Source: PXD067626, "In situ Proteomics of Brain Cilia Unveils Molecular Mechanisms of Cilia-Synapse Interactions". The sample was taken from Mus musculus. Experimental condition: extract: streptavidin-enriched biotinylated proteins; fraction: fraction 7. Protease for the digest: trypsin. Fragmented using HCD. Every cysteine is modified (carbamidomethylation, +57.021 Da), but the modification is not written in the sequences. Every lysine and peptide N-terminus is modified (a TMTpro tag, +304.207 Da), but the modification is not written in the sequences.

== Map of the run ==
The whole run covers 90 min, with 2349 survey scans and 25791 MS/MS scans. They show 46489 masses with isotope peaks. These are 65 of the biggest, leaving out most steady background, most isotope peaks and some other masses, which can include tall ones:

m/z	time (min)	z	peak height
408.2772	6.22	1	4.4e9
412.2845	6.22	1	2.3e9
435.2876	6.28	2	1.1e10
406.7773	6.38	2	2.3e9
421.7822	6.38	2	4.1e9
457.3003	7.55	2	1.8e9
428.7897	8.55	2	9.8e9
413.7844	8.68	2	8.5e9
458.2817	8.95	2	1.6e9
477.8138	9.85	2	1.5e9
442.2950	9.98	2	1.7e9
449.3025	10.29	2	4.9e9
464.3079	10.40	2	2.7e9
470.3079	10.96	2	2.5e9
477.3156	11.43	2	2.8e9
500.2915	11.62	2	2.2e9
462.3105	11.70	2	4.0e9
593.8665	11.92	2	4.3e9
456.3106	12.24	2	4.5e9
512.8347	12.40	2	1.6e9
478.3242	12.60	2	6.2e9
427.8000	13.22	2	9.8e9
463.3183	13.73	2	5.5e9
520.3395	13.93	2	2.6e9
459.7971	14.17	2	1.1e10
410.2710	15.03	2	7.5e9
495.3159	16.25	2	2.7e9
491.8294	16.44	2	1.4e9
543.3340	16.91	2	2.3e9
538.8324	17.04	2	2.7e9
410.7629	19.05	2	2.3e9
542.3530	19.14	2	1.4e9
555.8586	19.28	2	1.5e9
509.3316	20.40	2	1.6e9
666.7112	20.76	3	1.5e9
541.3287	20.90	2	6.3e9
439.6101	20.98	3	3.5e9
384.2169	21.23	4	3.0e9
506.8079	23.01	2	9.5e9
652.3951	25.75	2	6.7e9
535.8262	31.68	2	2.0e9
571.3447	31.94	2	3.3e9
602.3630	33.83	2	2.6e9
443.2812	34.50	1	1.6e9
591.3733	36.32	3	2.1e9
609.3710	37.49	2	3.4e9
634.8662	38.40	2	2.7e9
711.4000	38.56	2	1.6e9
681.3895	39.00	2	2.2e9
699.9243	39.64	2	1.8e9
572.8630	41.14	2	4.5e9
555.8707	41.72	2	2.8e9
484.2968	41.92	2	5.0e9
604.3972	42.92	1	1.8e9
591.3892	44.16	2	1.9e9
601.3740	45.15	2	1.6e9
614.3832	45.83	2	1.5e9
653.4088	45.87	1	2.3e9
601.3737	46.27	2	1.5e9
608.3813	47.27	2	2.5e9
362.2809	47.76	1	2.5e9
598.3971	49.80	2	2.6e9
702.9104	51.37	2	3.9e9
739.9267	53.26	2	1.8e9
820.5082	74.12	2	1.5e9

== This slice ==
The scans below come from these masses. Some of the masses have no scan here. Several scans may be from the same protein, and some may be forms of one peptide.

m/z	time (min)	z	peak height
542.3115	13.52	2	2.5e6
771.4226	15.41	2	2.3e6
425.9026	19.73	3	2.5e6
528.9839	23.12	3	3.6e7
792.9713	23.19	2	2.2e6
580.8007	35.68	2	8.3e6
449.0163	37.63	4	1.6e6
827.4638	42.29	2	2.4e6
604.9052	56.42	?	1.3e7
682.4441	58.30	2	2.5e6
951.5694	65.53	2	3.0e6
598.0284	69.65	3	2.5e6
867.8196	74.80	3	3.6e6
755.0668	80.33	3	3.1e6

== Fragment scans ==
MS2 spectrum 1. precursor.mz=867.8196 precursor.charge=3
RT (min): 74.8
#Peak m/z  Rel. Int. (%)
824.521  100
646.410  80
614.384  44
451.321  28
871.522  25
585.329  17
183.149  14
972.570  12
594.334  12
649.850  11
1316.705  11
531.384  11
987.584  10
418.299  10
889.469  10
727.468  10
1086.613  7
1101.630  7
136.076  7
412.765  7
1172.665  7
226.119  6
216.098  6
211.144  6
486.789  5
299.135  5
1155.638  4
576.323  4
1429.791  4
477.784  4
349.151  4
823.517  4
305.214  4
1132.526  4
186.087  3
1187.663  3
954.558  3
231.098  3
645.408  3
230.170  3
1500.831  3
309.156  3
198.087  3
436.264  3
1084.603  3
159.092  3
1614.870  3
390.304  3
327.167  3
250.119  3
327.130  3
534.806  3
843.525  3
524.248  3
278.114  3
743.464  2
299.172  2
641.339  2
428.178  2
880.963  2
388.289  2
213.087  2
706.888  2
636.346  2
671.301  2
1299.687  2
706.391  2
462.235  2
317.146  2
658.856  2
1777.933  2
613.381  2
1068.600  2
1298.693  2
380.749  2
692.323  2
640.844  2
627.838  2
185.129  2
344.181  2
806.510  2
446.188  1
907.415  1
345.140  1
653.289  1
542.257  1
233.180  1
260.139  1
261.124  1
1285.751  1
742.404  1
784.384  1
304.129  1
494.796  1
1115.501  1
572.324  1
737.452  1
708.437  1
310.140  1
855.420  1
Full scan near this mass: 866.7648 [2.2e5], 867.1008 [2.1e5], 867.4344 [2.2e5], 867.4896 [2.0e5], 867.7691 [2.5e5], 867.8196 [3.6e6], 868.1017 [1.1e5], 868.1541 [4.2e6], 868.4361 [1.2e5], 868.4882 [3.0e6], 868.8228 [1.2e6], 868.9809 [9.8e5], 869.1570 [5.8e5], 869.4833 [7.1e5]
Fragment annotation: y1 +K at 451.321, y2 +Y at 614.384, y3 +I at 727.468, y4 +P at 824.521, y4^2+ at 412.765, y5 +Y at 987.584, y6 +N at 1101.630, y7 +A at 1172.665, y8 +I at 1285.751, b1 +L at 418.299, b2 +L at 531.384, b3 +D at 646.410, b4 +P at 743.464, b5 +Q at 871.522, b6 +T at 972.570, b7 +N at 1086.613, b8 +T at 1187.663, b9 +E at 1316.705, b10 +I at 1429.791, b11 +A at 1500.831, b12 +N at 1614.870, b13 +Y at 1777.933, y4-H2O at 806.510, y6-NH3 at 1084.603, y7-NH3 at 1155.638, b6-H2O at 954.558, b7-H2O at 1068.600, b9-H2O at 1298.693, b9-NH3 at 1299.687, a1 at 390.304, a5 at 843.525, internal PI-CO at 183.149, internal IA at 185.129, internal AN at 186.087, internal TN-H2O at 198.087, internal PI at 211.144, internal DP at 213.087, internal TN at 216.098, internal PQ at 226.119, internal TE at 231.098, internal NY-CO at 250.119, internal YP at 261.124, internal NY at 278.114, internal TNT-H2O at 299.135, internal IAN at 299.172, internal PQT-H2O at 309.156, internal TNT at 317.146, internal NTE-H2O at 327.130, internal PQT at 327.167, internal TEI at 344.181, internal NTE at 345.140, internal ANY at 349.151, internal TNTE at 446.188, internal IANY at 462.235, internal PQTNT at 542.257, internal PQTNTE at 671.301, Y immonium at 136.076, intact tag at 305.214
Peptide: LLDPQTNTEIANYPIYK, secure
Source protein: Rab GTPase-activating protein 1 (Rabgap1, A2AWA9)

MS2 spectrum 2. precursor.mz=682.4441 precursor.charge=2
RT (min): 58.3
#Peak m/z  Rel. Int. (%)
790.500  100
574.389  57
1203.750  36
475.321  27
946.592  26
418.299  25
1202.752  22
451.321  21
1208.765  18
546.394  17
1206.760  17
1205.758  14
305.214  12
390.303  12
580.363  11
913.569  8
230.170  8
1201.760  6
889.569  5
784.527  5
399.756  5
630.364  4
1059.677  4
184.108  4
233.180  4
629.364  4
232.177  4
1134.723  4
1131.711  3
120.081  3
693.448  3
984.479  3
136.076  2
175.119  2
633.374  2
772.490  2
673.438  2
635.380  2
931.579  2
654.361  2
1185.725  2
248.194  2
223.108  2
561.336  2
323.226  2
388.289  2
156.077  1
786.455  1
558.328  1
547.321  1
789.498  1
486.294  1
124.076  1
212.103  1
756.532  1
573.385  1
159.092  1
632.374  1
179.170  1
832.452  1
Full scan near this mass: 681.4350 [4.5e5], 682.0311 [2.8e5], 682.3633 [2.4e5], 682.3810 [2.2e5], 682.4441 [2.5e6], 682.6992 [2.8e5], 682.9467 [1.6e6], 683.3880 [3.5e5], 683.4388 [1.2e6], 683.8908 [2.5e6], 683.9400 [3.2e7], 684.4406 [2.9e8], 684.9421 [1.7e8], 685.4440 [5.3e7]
Fragment annotation: y1 +K at 451.321, y2 +E at 580.363, y3 +L at 693.448, y4 +P at 790.500, y5 +V at 889.569, y6 +G at 946.592, b1 +I at 418.299, b2 +G at 475.321, b3 +V at 574.389, b5 +PL at 784.527, b6 +E at 913.569, y4-H2O at 772.490, a1 at 390.303, a3 at 546.394, a5 at 756.532, prec-H2O^2+ at 673.438, intact tag at 305.214
Peptide: IGVPLEK, secure
Source protein: Tyrosine--tRNA ligase, cytoplasmic (Yars1, Q91WQ3)

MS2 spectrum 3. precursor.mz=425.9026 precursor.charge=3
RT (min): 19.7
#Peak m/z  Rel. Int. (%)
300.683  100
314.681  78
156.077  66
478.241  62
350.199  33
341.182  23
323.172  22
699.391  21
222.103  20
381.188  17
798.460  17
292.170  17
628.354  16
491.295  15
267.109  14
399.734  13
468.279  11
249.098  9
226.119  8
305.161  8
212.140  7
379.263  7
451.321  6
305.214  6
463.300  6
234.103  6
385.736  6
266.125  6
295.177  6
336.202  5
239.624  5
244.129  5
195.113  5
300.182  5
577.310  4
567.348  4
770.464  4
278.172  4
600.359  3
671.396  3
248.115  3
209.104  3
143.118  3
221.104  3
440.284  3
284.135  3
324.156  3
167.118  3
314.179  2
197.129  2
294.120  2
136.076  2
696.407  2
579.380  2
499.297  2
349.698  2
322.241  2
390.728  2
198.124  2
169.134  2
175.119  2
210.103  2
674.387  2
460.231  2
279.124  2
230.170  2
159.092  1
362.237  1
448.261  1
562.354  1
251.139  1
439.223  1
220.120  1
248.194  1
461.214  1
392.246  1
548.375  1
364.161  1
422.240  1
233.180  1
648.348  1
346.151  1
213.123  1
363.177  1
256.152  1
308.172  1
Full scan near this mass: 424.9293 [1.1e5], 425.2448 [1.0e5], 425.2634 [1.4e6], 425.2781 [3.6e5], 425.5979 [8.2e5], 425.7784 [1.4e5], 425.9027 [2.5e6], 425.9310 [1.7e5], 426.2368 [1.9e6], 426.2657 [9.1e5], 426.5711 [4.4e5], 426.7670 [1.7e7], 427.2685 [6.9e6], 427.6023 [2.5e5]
Fragment annotation: y1 +H at 156.077, y2 +Q at 284.135, y3 +P at 381.188, y4 +P at 478.241, y4^2+ at 239.624, y5 +V at 577.310, y6 +A at 648.348, b1 +W at 491.295, b2 +H at 628.354, b2^2+ at 314.681, b3 +A at 699.391, b3^2+ at 350.199, b4 +V at 798.460, b4^2+ at 399.734, b5^2+ +P at 448.261, y2-H2O at 266.125, y2-NH3 at 267.109, y3-H2O at 363.177, y3-NH3 at 364.161, y4-H2O at 460.231, y4-NH3 at 461.214, b4-H2O^2+ at 390.728, a1 at 463.300, a2 at 600.359, a3 at 671.396, a4 at 770.464, internal PP-CO at 167.118, internal VP-CO at 169.134, internal PP at 195.113, internal VP at 197.129, internal PQ-CO at 198.124, internal HA at 209.104, internal PQ at 226.119, internal HAV at 308.172, internal PPQ at 323.172, internal VPPQ at 422.240, W immonium at 159.092, intact tag at 305.214
Peptide: WHAVPPQH, secure
Source protein: Chondroitin sulfate proteoglycan 5 (Cspg5, Q71M36)

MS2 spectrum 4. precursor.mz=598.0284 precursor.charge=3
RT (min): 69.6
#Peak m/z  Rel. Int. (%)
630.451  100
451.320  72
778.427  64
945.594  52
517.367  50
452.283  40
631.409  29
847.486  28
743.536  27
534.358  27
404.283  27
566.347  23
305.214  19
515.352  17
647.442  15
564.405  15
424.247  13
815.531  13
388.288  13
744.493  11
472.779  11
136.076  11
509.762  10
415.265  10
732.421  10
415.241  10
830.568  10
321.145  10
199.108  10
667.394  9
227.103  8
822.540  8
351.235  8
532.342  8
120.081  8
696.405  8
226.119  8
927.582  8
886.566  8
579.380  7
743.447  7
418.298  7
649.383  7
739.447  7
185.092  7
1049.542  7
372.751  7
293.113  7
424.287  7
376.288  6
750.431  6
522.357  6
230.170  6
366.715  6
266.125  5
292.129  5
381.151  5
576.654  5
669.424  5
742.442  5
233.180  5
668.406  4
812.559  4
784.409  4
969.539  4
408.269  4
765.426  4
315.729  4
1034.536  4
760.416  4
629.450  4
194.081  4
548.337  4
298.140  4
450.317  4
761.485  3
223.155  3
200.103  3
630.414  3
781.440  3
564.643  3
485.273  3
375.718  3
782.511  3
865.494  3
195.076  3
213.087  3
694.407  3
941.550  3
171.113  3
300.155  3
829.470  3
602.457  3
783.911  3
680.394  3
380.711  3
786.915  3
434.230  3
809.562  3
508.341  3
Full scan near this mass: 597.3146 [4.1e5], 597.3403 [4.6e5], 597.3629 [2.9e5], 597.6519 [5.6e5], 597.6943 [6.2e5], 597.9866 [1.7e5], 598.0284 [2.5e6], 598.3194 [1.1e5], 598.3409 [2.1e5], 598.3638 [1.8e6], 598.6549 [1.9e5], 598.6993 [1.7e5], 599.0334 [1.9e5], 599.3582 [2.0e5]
Fragment annotation: y1 +K at 451.320, y2 +D at 566.347, y3 +T at 667.394, y4 +T(-18.01) at 750.431, y4^2+ at 375.718, y5 +P at 847.486, y5^2+ at 424.247, y7 +SD at 1049.542, b1 +V at 404.283, b2 +L at 517.367, b3 +L at 630.451, b4 +I at 743.536, b5 +S at 830.568, b6 +D at 945.594, y2-H2O at 548.337, y3-H2O at 649.383, y4-H2O at 732.421, y4-H2O^2+ at 366.715, y5-H2O at 829.470, y5-H2O^2+ at 415.241, b5-H2O at 812.559, b6-H2O at 927.582, a1 at 376.288, a3 at 602.457, internal T(-18.01)T at 185.092, internal DP at 213.087, intact tag at 305.214
Peptide: VLLISDPT(-18.01)TDK, favoured; or VLLISDPTT(-18.01)DK, outside chance
Positional isomers that this scan does not fully resolve.
Source protein: Insulin-degrading enzyme (Ide, Q9JHR7)

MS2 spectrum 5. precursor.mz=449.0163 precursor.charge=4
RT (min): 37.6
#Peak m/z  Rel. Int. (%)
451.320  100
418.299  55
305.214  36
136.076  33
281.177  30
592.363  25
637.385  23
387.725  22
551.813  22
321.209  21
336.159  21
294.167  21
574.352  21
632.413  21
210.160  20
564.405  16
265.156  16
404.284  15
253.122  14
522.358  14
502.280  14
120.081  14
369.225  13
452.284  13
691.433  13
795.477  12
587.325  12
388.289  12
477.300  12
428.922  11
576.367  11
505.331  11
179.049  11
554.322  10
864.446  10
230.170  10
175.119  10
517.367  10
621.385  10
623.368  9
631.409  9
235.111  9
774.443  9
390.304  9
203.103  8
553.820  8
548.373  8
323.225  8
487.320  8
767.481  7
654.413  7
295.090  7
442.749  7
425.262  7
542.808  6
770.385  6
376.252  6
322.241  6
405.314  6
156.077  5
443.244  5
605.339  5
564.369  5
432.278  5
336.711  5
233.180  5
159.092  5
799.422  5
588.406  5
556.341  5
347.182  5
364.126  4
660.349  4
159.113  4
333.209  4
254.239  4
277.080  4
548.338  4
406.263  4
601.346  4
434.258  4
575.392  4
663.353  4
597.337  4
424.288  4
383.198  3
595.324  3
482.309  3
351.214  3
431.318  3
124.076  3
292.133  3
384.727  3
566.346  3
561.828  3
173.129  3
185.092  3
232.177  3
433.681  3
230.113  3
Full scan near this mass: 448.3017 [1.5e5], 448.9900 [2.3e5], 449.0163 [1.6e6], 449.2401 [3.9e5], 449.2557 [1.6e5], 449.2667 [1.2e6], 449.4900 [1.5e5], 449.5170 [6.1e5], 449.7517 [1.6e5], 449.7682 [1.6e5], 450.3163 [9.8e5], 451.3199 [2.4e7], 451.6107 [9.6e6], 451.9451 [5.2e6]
Fragment annotation: y1 +K at 451.320, y2 +A at 522.358, y3 +D at 637.385, y4 +H at 774.443, y4^2+ at 387.725, y6^2+ +TQ at 502.280, y7^2+ +V at 551.813, y8^2+ +V at 601.346, b1 +L at 418.299, b2 +S at 505.331, b3 +S at 592.363, b4 +V at 691.433, y5-H2O^2+ at 442.749, y5-NH3^2+ at 443.244, y7-H2O^2+ at 542.808, b2-H2O at 487.320, b3-H2O at 574.352, b10-NH3^2+ at 663.353, a1 at 390.304, a3 at 564.369, intact tag at 305.214
Peptide: LSSVVTQHDAK, secure
Source protein: Tyrosine--tRNA ligase, cytoplasmic (Yars1, Q91WQ3)

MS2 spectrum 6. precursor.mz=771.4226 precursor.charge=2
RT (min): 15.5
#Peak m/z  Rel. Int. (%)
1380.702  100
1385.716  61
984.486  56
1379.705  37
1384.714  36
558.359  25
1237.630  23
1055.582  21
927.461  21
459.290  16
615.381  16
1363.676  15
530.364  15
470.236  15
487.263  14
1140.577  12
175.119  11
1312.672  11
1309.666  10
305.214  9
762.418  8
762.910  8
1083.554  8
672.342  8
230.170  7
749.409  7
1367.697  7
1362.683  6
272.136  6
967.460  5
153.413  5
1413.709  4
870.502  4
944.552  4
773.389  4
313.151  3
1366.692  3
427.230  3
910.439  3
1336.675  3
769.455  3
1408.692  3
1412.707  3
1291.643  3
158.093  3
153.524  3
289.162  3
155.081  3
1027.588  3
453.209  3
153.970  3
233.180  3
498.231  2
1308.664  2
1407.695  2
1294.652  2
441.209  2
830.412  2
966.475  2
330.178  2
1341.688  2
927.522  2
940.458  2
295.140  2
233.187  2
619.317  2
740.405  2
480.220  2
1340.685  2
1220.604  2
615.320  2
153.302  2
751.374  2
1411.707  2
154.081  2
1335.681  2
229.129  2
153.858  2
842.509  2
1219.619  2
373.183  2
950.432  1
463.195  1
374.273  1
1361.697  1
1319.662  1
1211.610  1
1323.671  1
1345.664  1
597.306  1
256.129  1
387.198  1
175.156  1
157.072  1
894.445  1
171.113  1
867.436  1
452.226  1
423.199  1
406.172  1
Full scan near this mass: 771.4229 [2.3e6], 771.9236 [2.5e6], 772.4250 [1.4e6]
Fragment annotation: y1 +R at 175.119, y2 +N at 289.162, y4 +PT at 487.263, y5 +Q at 615.320, y6 +G at 672.342, y7 +T at 773.389, y7^2+ at 387.198, y8 +G at 830.412, y9 +P at 927.461, y10 +G at 984.486, y11 +V at 1083.554, y12 +G at 1140.577, b2 +PG at 459.290, b3 +V at 558.359, b4 +G at 615.381, b6 +PG at 769.455, b7 +T at 870.502, b8 +G at 927.522, b9 +Q at 1055.582, y1-NH3 at 158.093, y2-NH3 at 272.136, y3-NH3 at 373.183, y4-NH3 at 470.236, y5-H2O at 597.306, y9-NH3 at 910.439, y10-H2O at 966.475, y10-NH3 at 967.460, a1 at 374.273, a3 at 530.364, a7 at 842.509, a9 at 1027.588, prec-H2O^2+ at 762.418, prec-NH3^2+ at 762.910, internal GP at 155.081, internal PGT at 256.129, internal PTN-H2O at 295.140, internal PTN at 313.151, internal QPTN at 441.209, intact tag at 305.214
Peptide: PGVGPGTGQPTNR, secure
Source protein: Chondroitin sulfate proteoglycan 5 (Cspg5, Q71M36)

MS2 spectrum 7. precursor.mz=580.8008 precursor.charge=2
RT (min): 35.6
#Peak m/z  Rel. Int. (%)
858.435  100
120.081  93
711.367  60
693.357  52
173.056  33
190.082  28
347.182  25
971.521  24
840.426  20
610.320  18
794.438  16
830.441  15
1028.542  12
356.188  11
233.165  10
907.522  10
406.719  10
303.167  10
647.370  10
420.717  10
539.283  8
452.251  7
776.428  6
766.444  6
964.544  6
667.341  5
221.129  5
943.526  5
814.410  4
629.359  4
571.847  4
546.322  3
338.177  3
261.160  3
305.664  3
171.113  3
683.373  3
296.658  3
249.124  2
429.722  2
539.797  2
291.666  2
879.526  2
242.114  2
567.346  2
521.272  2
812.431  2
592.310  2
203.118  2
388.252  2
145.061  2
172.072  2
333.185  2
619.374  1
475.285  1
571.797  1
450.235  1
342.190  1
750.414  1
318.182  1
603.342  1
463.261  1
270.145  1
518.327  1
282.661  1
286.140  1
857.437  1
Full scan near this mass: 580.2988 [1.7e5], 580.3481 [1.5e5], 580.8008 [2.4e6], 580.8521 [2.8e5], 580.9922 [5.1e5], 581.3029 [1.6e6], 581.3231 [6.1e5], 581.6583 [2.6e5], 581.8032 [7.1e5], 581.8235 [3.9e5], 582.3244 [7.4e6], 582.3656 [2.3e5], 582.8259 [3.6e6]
Fragment annotation: y2 +GN at 190.082, y3 +I at 303.167, y4 +F at 450.235, b1 +M(+15.99) at 452.251, b2 +S at 539.283, b3 +A at 610.320, b4 +T at 711.367, b5 +F at 858.435, b6 +I at 971.521, b7 +G at 1028.542, y2-H2O at 172.072, y2-NH3 at 173.056, y3-NH3 at 286.140, b2-CH4SO at 475.285, b2-H2O at 521.272, b3-CH4SO at 546.322, b3-H2O at 592.310, b4-CH4SO at 647.370, b4-H2O at 693.357, b5-CH4SO at 794.438, b5-H2O at 840.426, b6-CH4SO at 907.522, b7-CH4SO at 964.544, a4 at 683.373, a5 at 830.441, a6 at 943.526, prec-H2O^2+ at 571.797, internal IG at 171.113, internal TF-CO at 221.129, internal FI-CO at 233.165, internal TF at 249.124, internal FI at 261.160, internal FIG at 318.182, F immonium at 120.081
Peptide: M(+15.99)SATFIGN, secure
Source protein: Tubulin beta-4B chain (Tubb4b, P68372) (or a close relative)

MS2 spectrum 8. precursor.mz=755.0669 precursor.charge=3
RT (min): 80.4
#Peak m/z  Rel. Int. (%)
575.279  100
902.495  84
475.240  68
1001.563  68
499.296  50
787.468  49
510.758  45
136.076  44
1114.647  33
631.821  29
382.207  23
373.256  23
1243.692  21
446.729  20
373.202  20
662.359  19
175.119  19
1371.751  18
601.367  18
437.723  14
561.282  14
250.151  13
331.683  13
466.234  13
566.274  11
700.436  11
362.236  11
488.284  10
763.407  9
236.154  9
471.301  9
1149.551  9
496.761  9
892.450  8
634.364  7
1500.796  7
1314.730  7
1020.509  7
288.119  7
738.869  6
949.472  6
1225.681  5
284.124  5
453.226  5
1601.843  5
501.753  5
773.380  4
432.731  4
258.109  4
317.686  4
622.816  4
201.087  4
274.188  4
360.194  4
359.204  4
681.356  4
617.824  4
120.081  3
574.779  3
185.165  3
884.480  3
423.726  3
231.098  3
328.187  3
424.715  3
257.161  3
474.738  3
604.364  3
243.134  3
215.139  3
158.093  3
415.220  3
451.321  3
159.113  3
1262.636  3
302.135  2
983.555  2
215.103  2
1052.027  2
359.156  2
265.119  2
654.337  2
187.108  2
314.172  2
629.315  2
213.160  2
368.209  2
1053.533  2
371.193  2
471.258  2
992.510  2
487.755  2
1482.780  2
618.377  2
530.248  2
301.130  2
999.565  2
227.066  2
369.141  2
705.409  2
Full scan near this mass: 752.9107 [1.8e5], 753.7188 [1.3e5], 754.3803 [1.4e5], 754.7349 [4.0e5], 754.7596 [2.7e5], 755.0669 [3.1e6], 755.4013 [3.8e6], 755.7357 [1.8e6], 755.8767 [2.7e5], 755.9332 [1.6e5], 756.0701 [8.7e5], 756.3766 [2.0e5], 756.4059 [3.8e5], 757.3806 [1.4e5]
Fragment annotation: y1 +R at 175.119, y2 +V at 274.188, y3 +V at 373.256, y4 +D at 488.284, y5 +L at 601.367, y6 +V at 700.436, y7 +S at 787.468, y8 +D at 902.495, y9 +V at 1001.563, y10 +L at 1114.647, y11 +E at 1243.692, y12 +A at 1314.730, y13 +G at 1371.751, y14 +E at 1500.796, y15 +T at 1601.843, b1 +G at 362.236, b2 +H at 499.296, b2^2+ at 250.151, b3 +Y at 662.359, b3^2+ at 331.683, b4 +T at 763.407, b4^2+ at 382.207, b5 +E at 892.450, b5^2+ at 446.729, b6 +G at 949.472, b6^2+ at 475.240, b7 +A at 1020.509, b7^2+ at 510.758, b8 +E at 1149.551, b8^2+ at 575.279, b9 +L at 1262.636, b9^2+ at 631.821, b10^2+ +V at 681.356, b11^2+ +D at 738.869, y1-NH3 at 158.093, y2-NH3 at 257.161, y4-NH3 at 471.258, y8-H2O at 884.480, y9-H2O at 983.555, y11-H2O at 1225.681, y14-H2O at 1482.780, b4-H2O^2+ at 373.202, b5-H2O^2+ at 437.723, b6-H2O^2+ at 466.234, b7-H2O^2+ at 501.753, b8-H2O^2+ at 566.274, b9-H2O^2+ at 622.816, b12-H2O^2+ at 773.380, a2 at 471.301, a3 at 634.364, a7 at 992.510, internal SV-CO at 159.113, internal LV-CO at 185.165, internal SV at 187.108, internal AE at 201.087, internal LV at 213.160, internal VD at 215.103, internal EL-CO at 215.139, internal TE at 231.098, internal EL at 243.134, internal EGA at 258.109, internal YT at 265.119, internal VDS-H2O at 284.124, internal TEG at 288.119, internal HY at 301.130, internal VDS at 302.135, internal AEL at 314.172, internal LVD at 328.187, internal TEGA at 359.156, internal GAEL at 371.193, internal LVDS at 415.220, Y immonium at 136.076
Peptide: GHYTEGAELVDSVLDVVR, secure
Source protein: Tubulin beta-4B chain (Tubb4b, P68372) (or a close relative)

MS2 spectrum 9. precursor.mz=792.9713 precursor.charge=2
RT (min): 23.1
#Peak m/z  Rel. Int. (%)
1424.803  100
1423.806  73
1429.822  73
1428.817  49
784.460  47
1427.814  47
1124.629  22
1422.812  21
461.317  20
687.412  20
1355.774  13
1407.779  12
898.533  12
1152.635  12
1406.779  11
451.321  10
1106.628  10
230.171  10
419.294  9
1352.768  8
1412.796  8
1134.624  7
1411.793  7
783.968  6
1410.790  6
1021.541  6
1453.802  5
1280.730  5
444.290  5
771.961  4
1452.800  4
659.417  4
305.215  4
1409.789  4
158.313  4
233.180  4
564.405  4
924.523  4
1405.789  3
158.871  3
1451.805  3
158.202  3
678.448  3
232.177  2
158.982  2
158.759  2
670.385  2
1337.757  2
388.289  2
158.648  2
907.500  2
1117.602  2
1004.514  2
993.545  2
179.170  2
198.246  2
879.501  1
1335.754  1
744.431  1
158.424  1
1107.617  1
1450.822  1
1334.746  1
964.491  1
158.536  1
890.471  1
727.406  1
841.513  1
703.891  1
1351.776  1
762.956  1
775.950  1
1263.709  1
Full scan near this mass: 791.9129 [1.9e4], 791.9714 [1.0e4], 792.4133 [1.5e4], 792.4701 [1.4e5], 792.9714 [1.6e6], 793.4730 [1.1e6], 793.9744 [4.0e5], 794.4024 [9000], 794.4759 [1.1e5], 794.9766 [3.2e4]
Fragment annotation: y1 +K at 451.321, y2 +L at 564.405, y3 +N at 678.448, y4 +Y at 841.513, y5 +G at 898.533, y7 +PE at 1124.629, b1 +R at 461.317, b3 +PE at 687.412, b4 +G at 744.431, b5 +Y at 907.500, b6 +N at 1021.541, b7 +L at 1134.624, y7-H2O at 1106.628, b3-NH3 at 670.385, b4-NH3 at 727.406, b5-NH3 at 890.471, b6-NH3 at 1004.514, b7-NH3 at 1117.602, a3 at 659.417, a5 at 879.501, a6 at 993.545, prec-H2O^2+ at 783.968, prec-NH3^2+ at 784.460, intact tag at 305.215
Peptide: RPEGYNLK, secure
Source protein: Serine/threonine-protein phosphatase 2A 55 kDa regulatory subunit B gamma isoform (Ppp2r2c, Q8BG02) (or a close relative)

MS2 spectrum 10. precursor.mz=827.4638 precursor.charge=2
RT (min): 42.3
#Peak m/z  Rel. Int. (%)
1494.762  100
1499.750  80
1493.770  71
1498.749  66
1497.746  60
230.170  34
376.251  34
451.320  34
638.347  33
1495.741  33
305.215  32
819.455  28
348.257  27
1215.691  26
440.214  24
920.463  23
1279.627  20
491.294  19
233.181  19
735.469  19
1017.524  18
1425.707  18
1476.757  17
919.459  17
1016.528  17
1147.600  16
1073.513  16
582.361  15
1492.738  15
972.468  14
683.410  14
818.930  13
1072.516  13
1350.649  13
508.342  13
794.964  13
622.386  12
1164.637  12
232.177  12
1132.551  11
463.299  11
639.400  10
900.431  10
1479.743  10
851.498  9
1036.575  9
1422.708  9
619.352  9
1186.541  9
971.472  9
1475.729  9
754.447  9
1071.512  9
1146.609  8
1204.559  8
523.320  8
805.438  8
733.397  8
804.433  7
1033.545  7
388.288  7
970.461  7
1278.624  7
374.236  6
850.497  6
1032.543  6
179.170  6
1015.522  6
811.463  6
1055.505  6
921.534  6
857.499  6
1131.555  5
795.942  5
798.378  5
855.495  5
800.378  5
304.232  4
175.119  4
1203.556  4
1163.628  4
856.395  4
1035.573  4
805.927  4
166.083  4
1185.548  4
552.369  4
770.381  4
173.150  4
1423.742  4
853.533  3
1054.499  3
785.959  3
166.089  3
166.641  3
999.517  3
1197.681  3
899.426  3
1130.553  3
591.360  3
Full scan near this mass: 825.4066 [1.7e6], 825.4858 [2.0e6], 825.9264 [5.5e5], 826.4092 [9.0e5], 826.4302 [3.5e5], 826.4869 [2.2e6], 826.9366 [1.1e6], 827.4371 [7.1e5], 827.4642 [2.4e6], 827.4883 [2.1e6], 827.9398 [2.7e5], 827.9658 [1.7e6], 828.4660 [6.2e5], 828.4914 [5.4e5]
Fragment annotation: y1 +K at 451.320, y2 +G at 508.342, y3 +N at 622.386, y4 +L at 735.469, y5 +D at 850.497, y6 +A at 921.534, y7 +N at 1035.573, y8 +Q at 1163.628, b1 +W at 491.294, b2 +Q at 619.352, b3 +N at 733.397, b4 +A at 804.433, b5 +D at 919.459, b6 +L at 1032.543, y8-NH3 at 1146.609, b6-NH3 at 1015.522, a1 at 463.299, a2 at 591.360, intact tag at 305.215, b6 iso1 at 1033.545
Peptide: WQNADLNGK, probable
Source protein: Insulin-degrading enzyme (Ide, Q9JHR7)

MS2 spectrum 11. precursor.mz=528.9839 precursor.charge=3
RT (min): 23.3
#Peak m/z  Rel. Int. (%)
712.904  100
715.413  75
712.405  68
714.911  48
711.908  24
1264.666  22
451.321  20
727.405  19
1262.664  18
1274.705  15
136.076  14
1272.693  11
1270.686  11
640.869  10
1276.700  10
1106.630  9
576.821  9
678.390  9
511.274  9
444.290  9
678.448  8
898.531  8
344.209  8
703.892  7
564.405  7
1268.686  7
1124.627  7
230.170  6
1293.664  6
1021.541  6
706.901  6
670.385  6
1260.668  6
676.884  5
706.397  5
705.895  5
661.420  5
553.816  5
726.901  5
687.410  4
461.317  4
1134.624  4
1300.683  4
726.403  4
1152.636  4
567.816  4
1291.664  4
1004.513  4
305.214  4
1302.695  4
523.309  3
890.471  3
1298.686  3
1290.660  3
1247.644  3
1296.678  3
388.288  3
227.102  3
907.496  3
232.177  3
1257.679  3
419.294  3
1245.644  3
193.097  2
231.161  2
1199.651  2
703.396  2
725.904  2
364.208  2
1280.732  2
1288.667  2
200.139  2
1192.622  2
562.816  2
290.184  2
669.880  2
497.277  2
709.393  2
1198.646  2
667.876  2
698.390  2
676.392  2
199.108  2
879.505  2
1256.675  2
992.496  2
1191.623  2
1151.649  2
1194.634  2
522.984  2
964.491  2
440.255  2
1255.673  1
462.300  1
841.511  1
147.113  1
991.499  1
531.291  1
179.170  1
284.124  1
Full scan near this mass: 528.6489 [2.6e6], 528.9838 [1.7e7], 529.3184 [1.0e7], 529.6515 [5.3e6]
Same neutral mass as scan 9, at another charge and at about the same time. Shared peaks include that scan's b6, b7, y1, y2, y3, y4, y5 and y7.
Fragment annotation: y1 +K at 451.321, y2 +L at 564.405, y3 +N at 678.448, y4 +Y at 841.511, y5 +G at 898.531, y7 +PE at 1124.627, y7^2+ at 562.816, b1 +R at 461.317, b1^2+ at 231.161, b3 +PE at 687.410, b3^2+ at 344.209, b5 +GY at 907.496, b6 +N at 1021.541, b6^2+ at 511.274, b7 +L at 1134.624, b7^2+ at 567.816, y3-NH3 at 661.420, y7-H2O^2+ at 553.816, b3-NH3 at 670.385, b4-NH3 at 727.405, b4-NH3^2+ at 364.208, b5-NH3 at 890.471, b6-NH3 at 1004.513, a5 at 879.505, a7 at 1106.630, prec-H2O^3+ at 522.984, prec-NH3^3+ at 523.309, internal PEG at 284.124, Y immonium at 136.076, intact tag at 305.214
Peptide: RPEGYNLK, secure
Source protein: Serine/threonine-protein phosphatase 2A 55 kDa regulatory subunit B gamma isoform (Ppp2r2c, Q8BG02) (or a close relative)

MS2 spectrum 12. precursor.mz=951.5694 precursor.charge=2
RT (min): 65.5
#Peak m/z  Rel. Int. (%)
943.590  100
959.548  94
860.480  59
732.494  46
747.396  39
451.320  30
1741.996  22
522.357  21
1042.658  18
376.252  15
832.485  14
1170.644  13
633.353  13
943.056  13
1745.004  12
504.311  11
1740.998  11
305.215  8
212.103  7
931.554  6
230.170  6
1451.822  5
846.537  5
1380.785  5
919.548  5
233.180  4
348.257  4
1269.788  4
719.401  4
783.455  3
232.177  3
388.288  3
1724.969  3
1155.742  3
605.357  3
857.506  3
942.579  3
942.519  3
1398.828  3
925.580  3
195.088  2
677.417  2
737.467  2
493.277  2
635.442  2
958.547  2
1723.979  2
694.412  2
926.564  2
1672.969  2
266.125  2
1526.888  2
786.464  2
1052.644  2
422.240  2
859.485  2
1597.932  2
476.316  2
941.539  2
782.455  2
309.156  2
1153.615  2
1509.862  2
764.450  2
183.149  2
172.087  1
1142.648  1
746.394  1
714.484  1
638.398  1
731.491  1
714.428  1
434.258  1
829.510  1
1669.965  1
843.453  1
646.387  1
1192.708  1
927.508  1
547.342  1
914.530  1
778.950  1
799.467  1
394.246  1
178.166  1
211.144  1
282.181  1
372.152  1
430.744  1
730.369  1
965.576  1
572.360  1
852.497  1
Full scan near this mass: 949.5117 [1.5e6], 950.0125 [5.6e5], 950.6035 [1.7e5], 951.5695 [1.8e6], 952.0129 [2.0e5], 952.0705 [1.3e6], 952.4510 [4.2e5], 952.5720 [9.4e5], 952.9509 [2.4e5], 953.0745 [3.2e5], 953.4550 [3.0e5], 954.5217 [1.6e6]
Fragment annotation: y1 +K at 451.320, y2 +A at 522.357, y3 +L at 635.442, y4 +P at 732.494, y5 +N at 846.537, y6 +P at 943.590, y7 +V at 1042.658, y8 +I at 1155.742, y9 +N at 1269.788, y10 +E at 1398.828, y11 +Q at 1526.888, b1 +A at 376.252, b2 +Q at 504.311, b3 +E at 633.353, b4 +N at 747.396, b5 +I at 860.480, b6 +V at 959.548, b8 +PN at 1170.644, b10 +PL at 1380.785, b11 +A at 1451.822, y4-H2O at 714.484, y5-NH3 at 829.510, y6-NH3 at 926.564, y11-NH3 at 1509.862, b4-NH3 at 730.369, b5-NH3 at 843.453, b6-H2O at 941.539, b6-NH3 at 942.519, b8-NH3 at 1153.615, a1 at 348.257, a2 at 476.316, a3 at 605.357, a4 at 719.401, a5 at 832.485, a6 at 931.554, a8 at 1142.648, prec-NH3^2+ at 943.056, internal PL-CO at 183.149, internal PL at 211.144, internal PN at 212.103, internal PLA at 282.181, internal PNP at 309.156, internal QEN at 372.152, internal PNPL at 422.240, internal PNPLA at 493.277, intact tag at 305.215
Peptide: AQENIVPNPLAK, secure
Source protein: Protein OSCP1 (Oscp1, Q8BHW2)

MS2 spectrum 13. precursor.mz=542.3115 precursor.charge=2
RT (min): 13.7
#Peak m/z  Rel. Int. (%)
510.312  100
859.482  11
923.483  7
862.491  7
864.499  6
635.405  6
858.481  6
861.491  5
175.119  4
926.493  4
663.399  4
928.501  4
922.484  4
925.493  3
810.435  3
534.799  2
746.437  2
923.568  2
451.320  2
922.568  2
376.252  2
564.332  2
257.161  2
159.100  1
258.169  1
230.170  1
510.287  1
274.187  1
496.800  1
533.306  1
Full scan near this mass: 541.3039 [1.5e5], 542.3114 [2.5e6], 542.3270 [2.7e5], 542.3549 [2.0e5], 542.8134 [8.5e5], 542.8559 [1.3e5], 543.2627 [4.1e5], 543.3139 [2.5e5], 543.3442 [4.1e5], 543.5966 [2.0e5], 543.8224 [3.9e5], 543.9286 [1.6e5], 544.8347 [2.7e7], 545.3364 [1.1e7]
Fragment annotation: y1 +R at 175.119, y2 +V at 274.187, b1 +A at 376.252, b3 +TS at 564.332, b4 +V at 663.399, b5 +M(+15.99) at 810.435, y2-NH3 at 257.161, b5-CH4SO at 746.437, a4 at 635.405, prec-CH4SO^2+ at 510.312, prec-H2O^2+ at 533.306
Peptide: ATSVM(+15.99)VR, probable
Source protein: Haloacid dehalogenase-like hydrolase domain-containing protein 2 (Hdhd2, Q3UGR5)

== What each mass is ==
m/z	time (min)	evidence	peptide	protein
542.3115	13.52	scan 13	ATSVM(+15.99)VR	Hdhd2
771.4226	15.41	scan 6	PGVGPGTGQPTNR	Cspg5
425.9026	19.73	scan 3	WHAVPPQH	Cspg5
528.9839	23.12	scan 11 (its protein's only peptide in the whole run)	RPEGYNLK	Ppp2r2c (or a close relative) (rests on one peptide)
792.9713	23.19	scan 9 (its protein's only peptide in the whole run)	RPEGYNLK	Ppp2r2c (or a close relative) (rests on one peptide)
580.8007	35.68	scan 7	M(+15.99)SATFIGN	Tubb4b (or a close relative)
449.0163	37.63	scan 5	LSSVVTQHDAK	Yars1
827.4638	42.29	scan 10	WQNADLNGK	Ide
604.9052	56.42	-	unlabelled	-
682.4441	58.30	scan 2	IGVPLEK	Yars1
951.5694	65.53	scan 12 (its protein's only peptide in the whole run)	AQENIVPNPLAK	Oscp1 (rests on one peptide)
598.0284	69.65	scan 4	VLLISDPT(-18.01)TDK (site uncertain)	Ide
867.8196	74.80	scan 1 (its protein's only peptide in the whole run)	LLDPQTNTEIANYPIYK	Rabgap1 (rests on one peptide)
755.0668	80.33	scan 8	GHYTEGAELVDSVLDVVR	Tubb4b (or a close relative)

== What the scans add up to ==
- Scans 2 and 5: 2 peptides of Tyrosine--tRNA ligase, cytoplasmic (Yars1, Q91WQ3). These scans cover residues 108-114 and 136-146 of its 528 residues.
- Scans 3 and 6: 2 peptides of Chondroitin sulfate proteoglycan 5 (Cspg5, Q71M36). These scans cover residues 307-327 of its 566 residues.
- Scans 4 and 10: 2 peptides of Insulin-degrading enzyme (Ide, Q9JHR7). These scans cover residues 75-85 and 513-521 of its 1019 residues.
- Scans 7 and 8: 2 peptides of Tubulin beta-4B chain (Tubb4b, P68372). These scans cover residues 104-121 and 363-370 of its 445 residues. Each could also come from a close relative.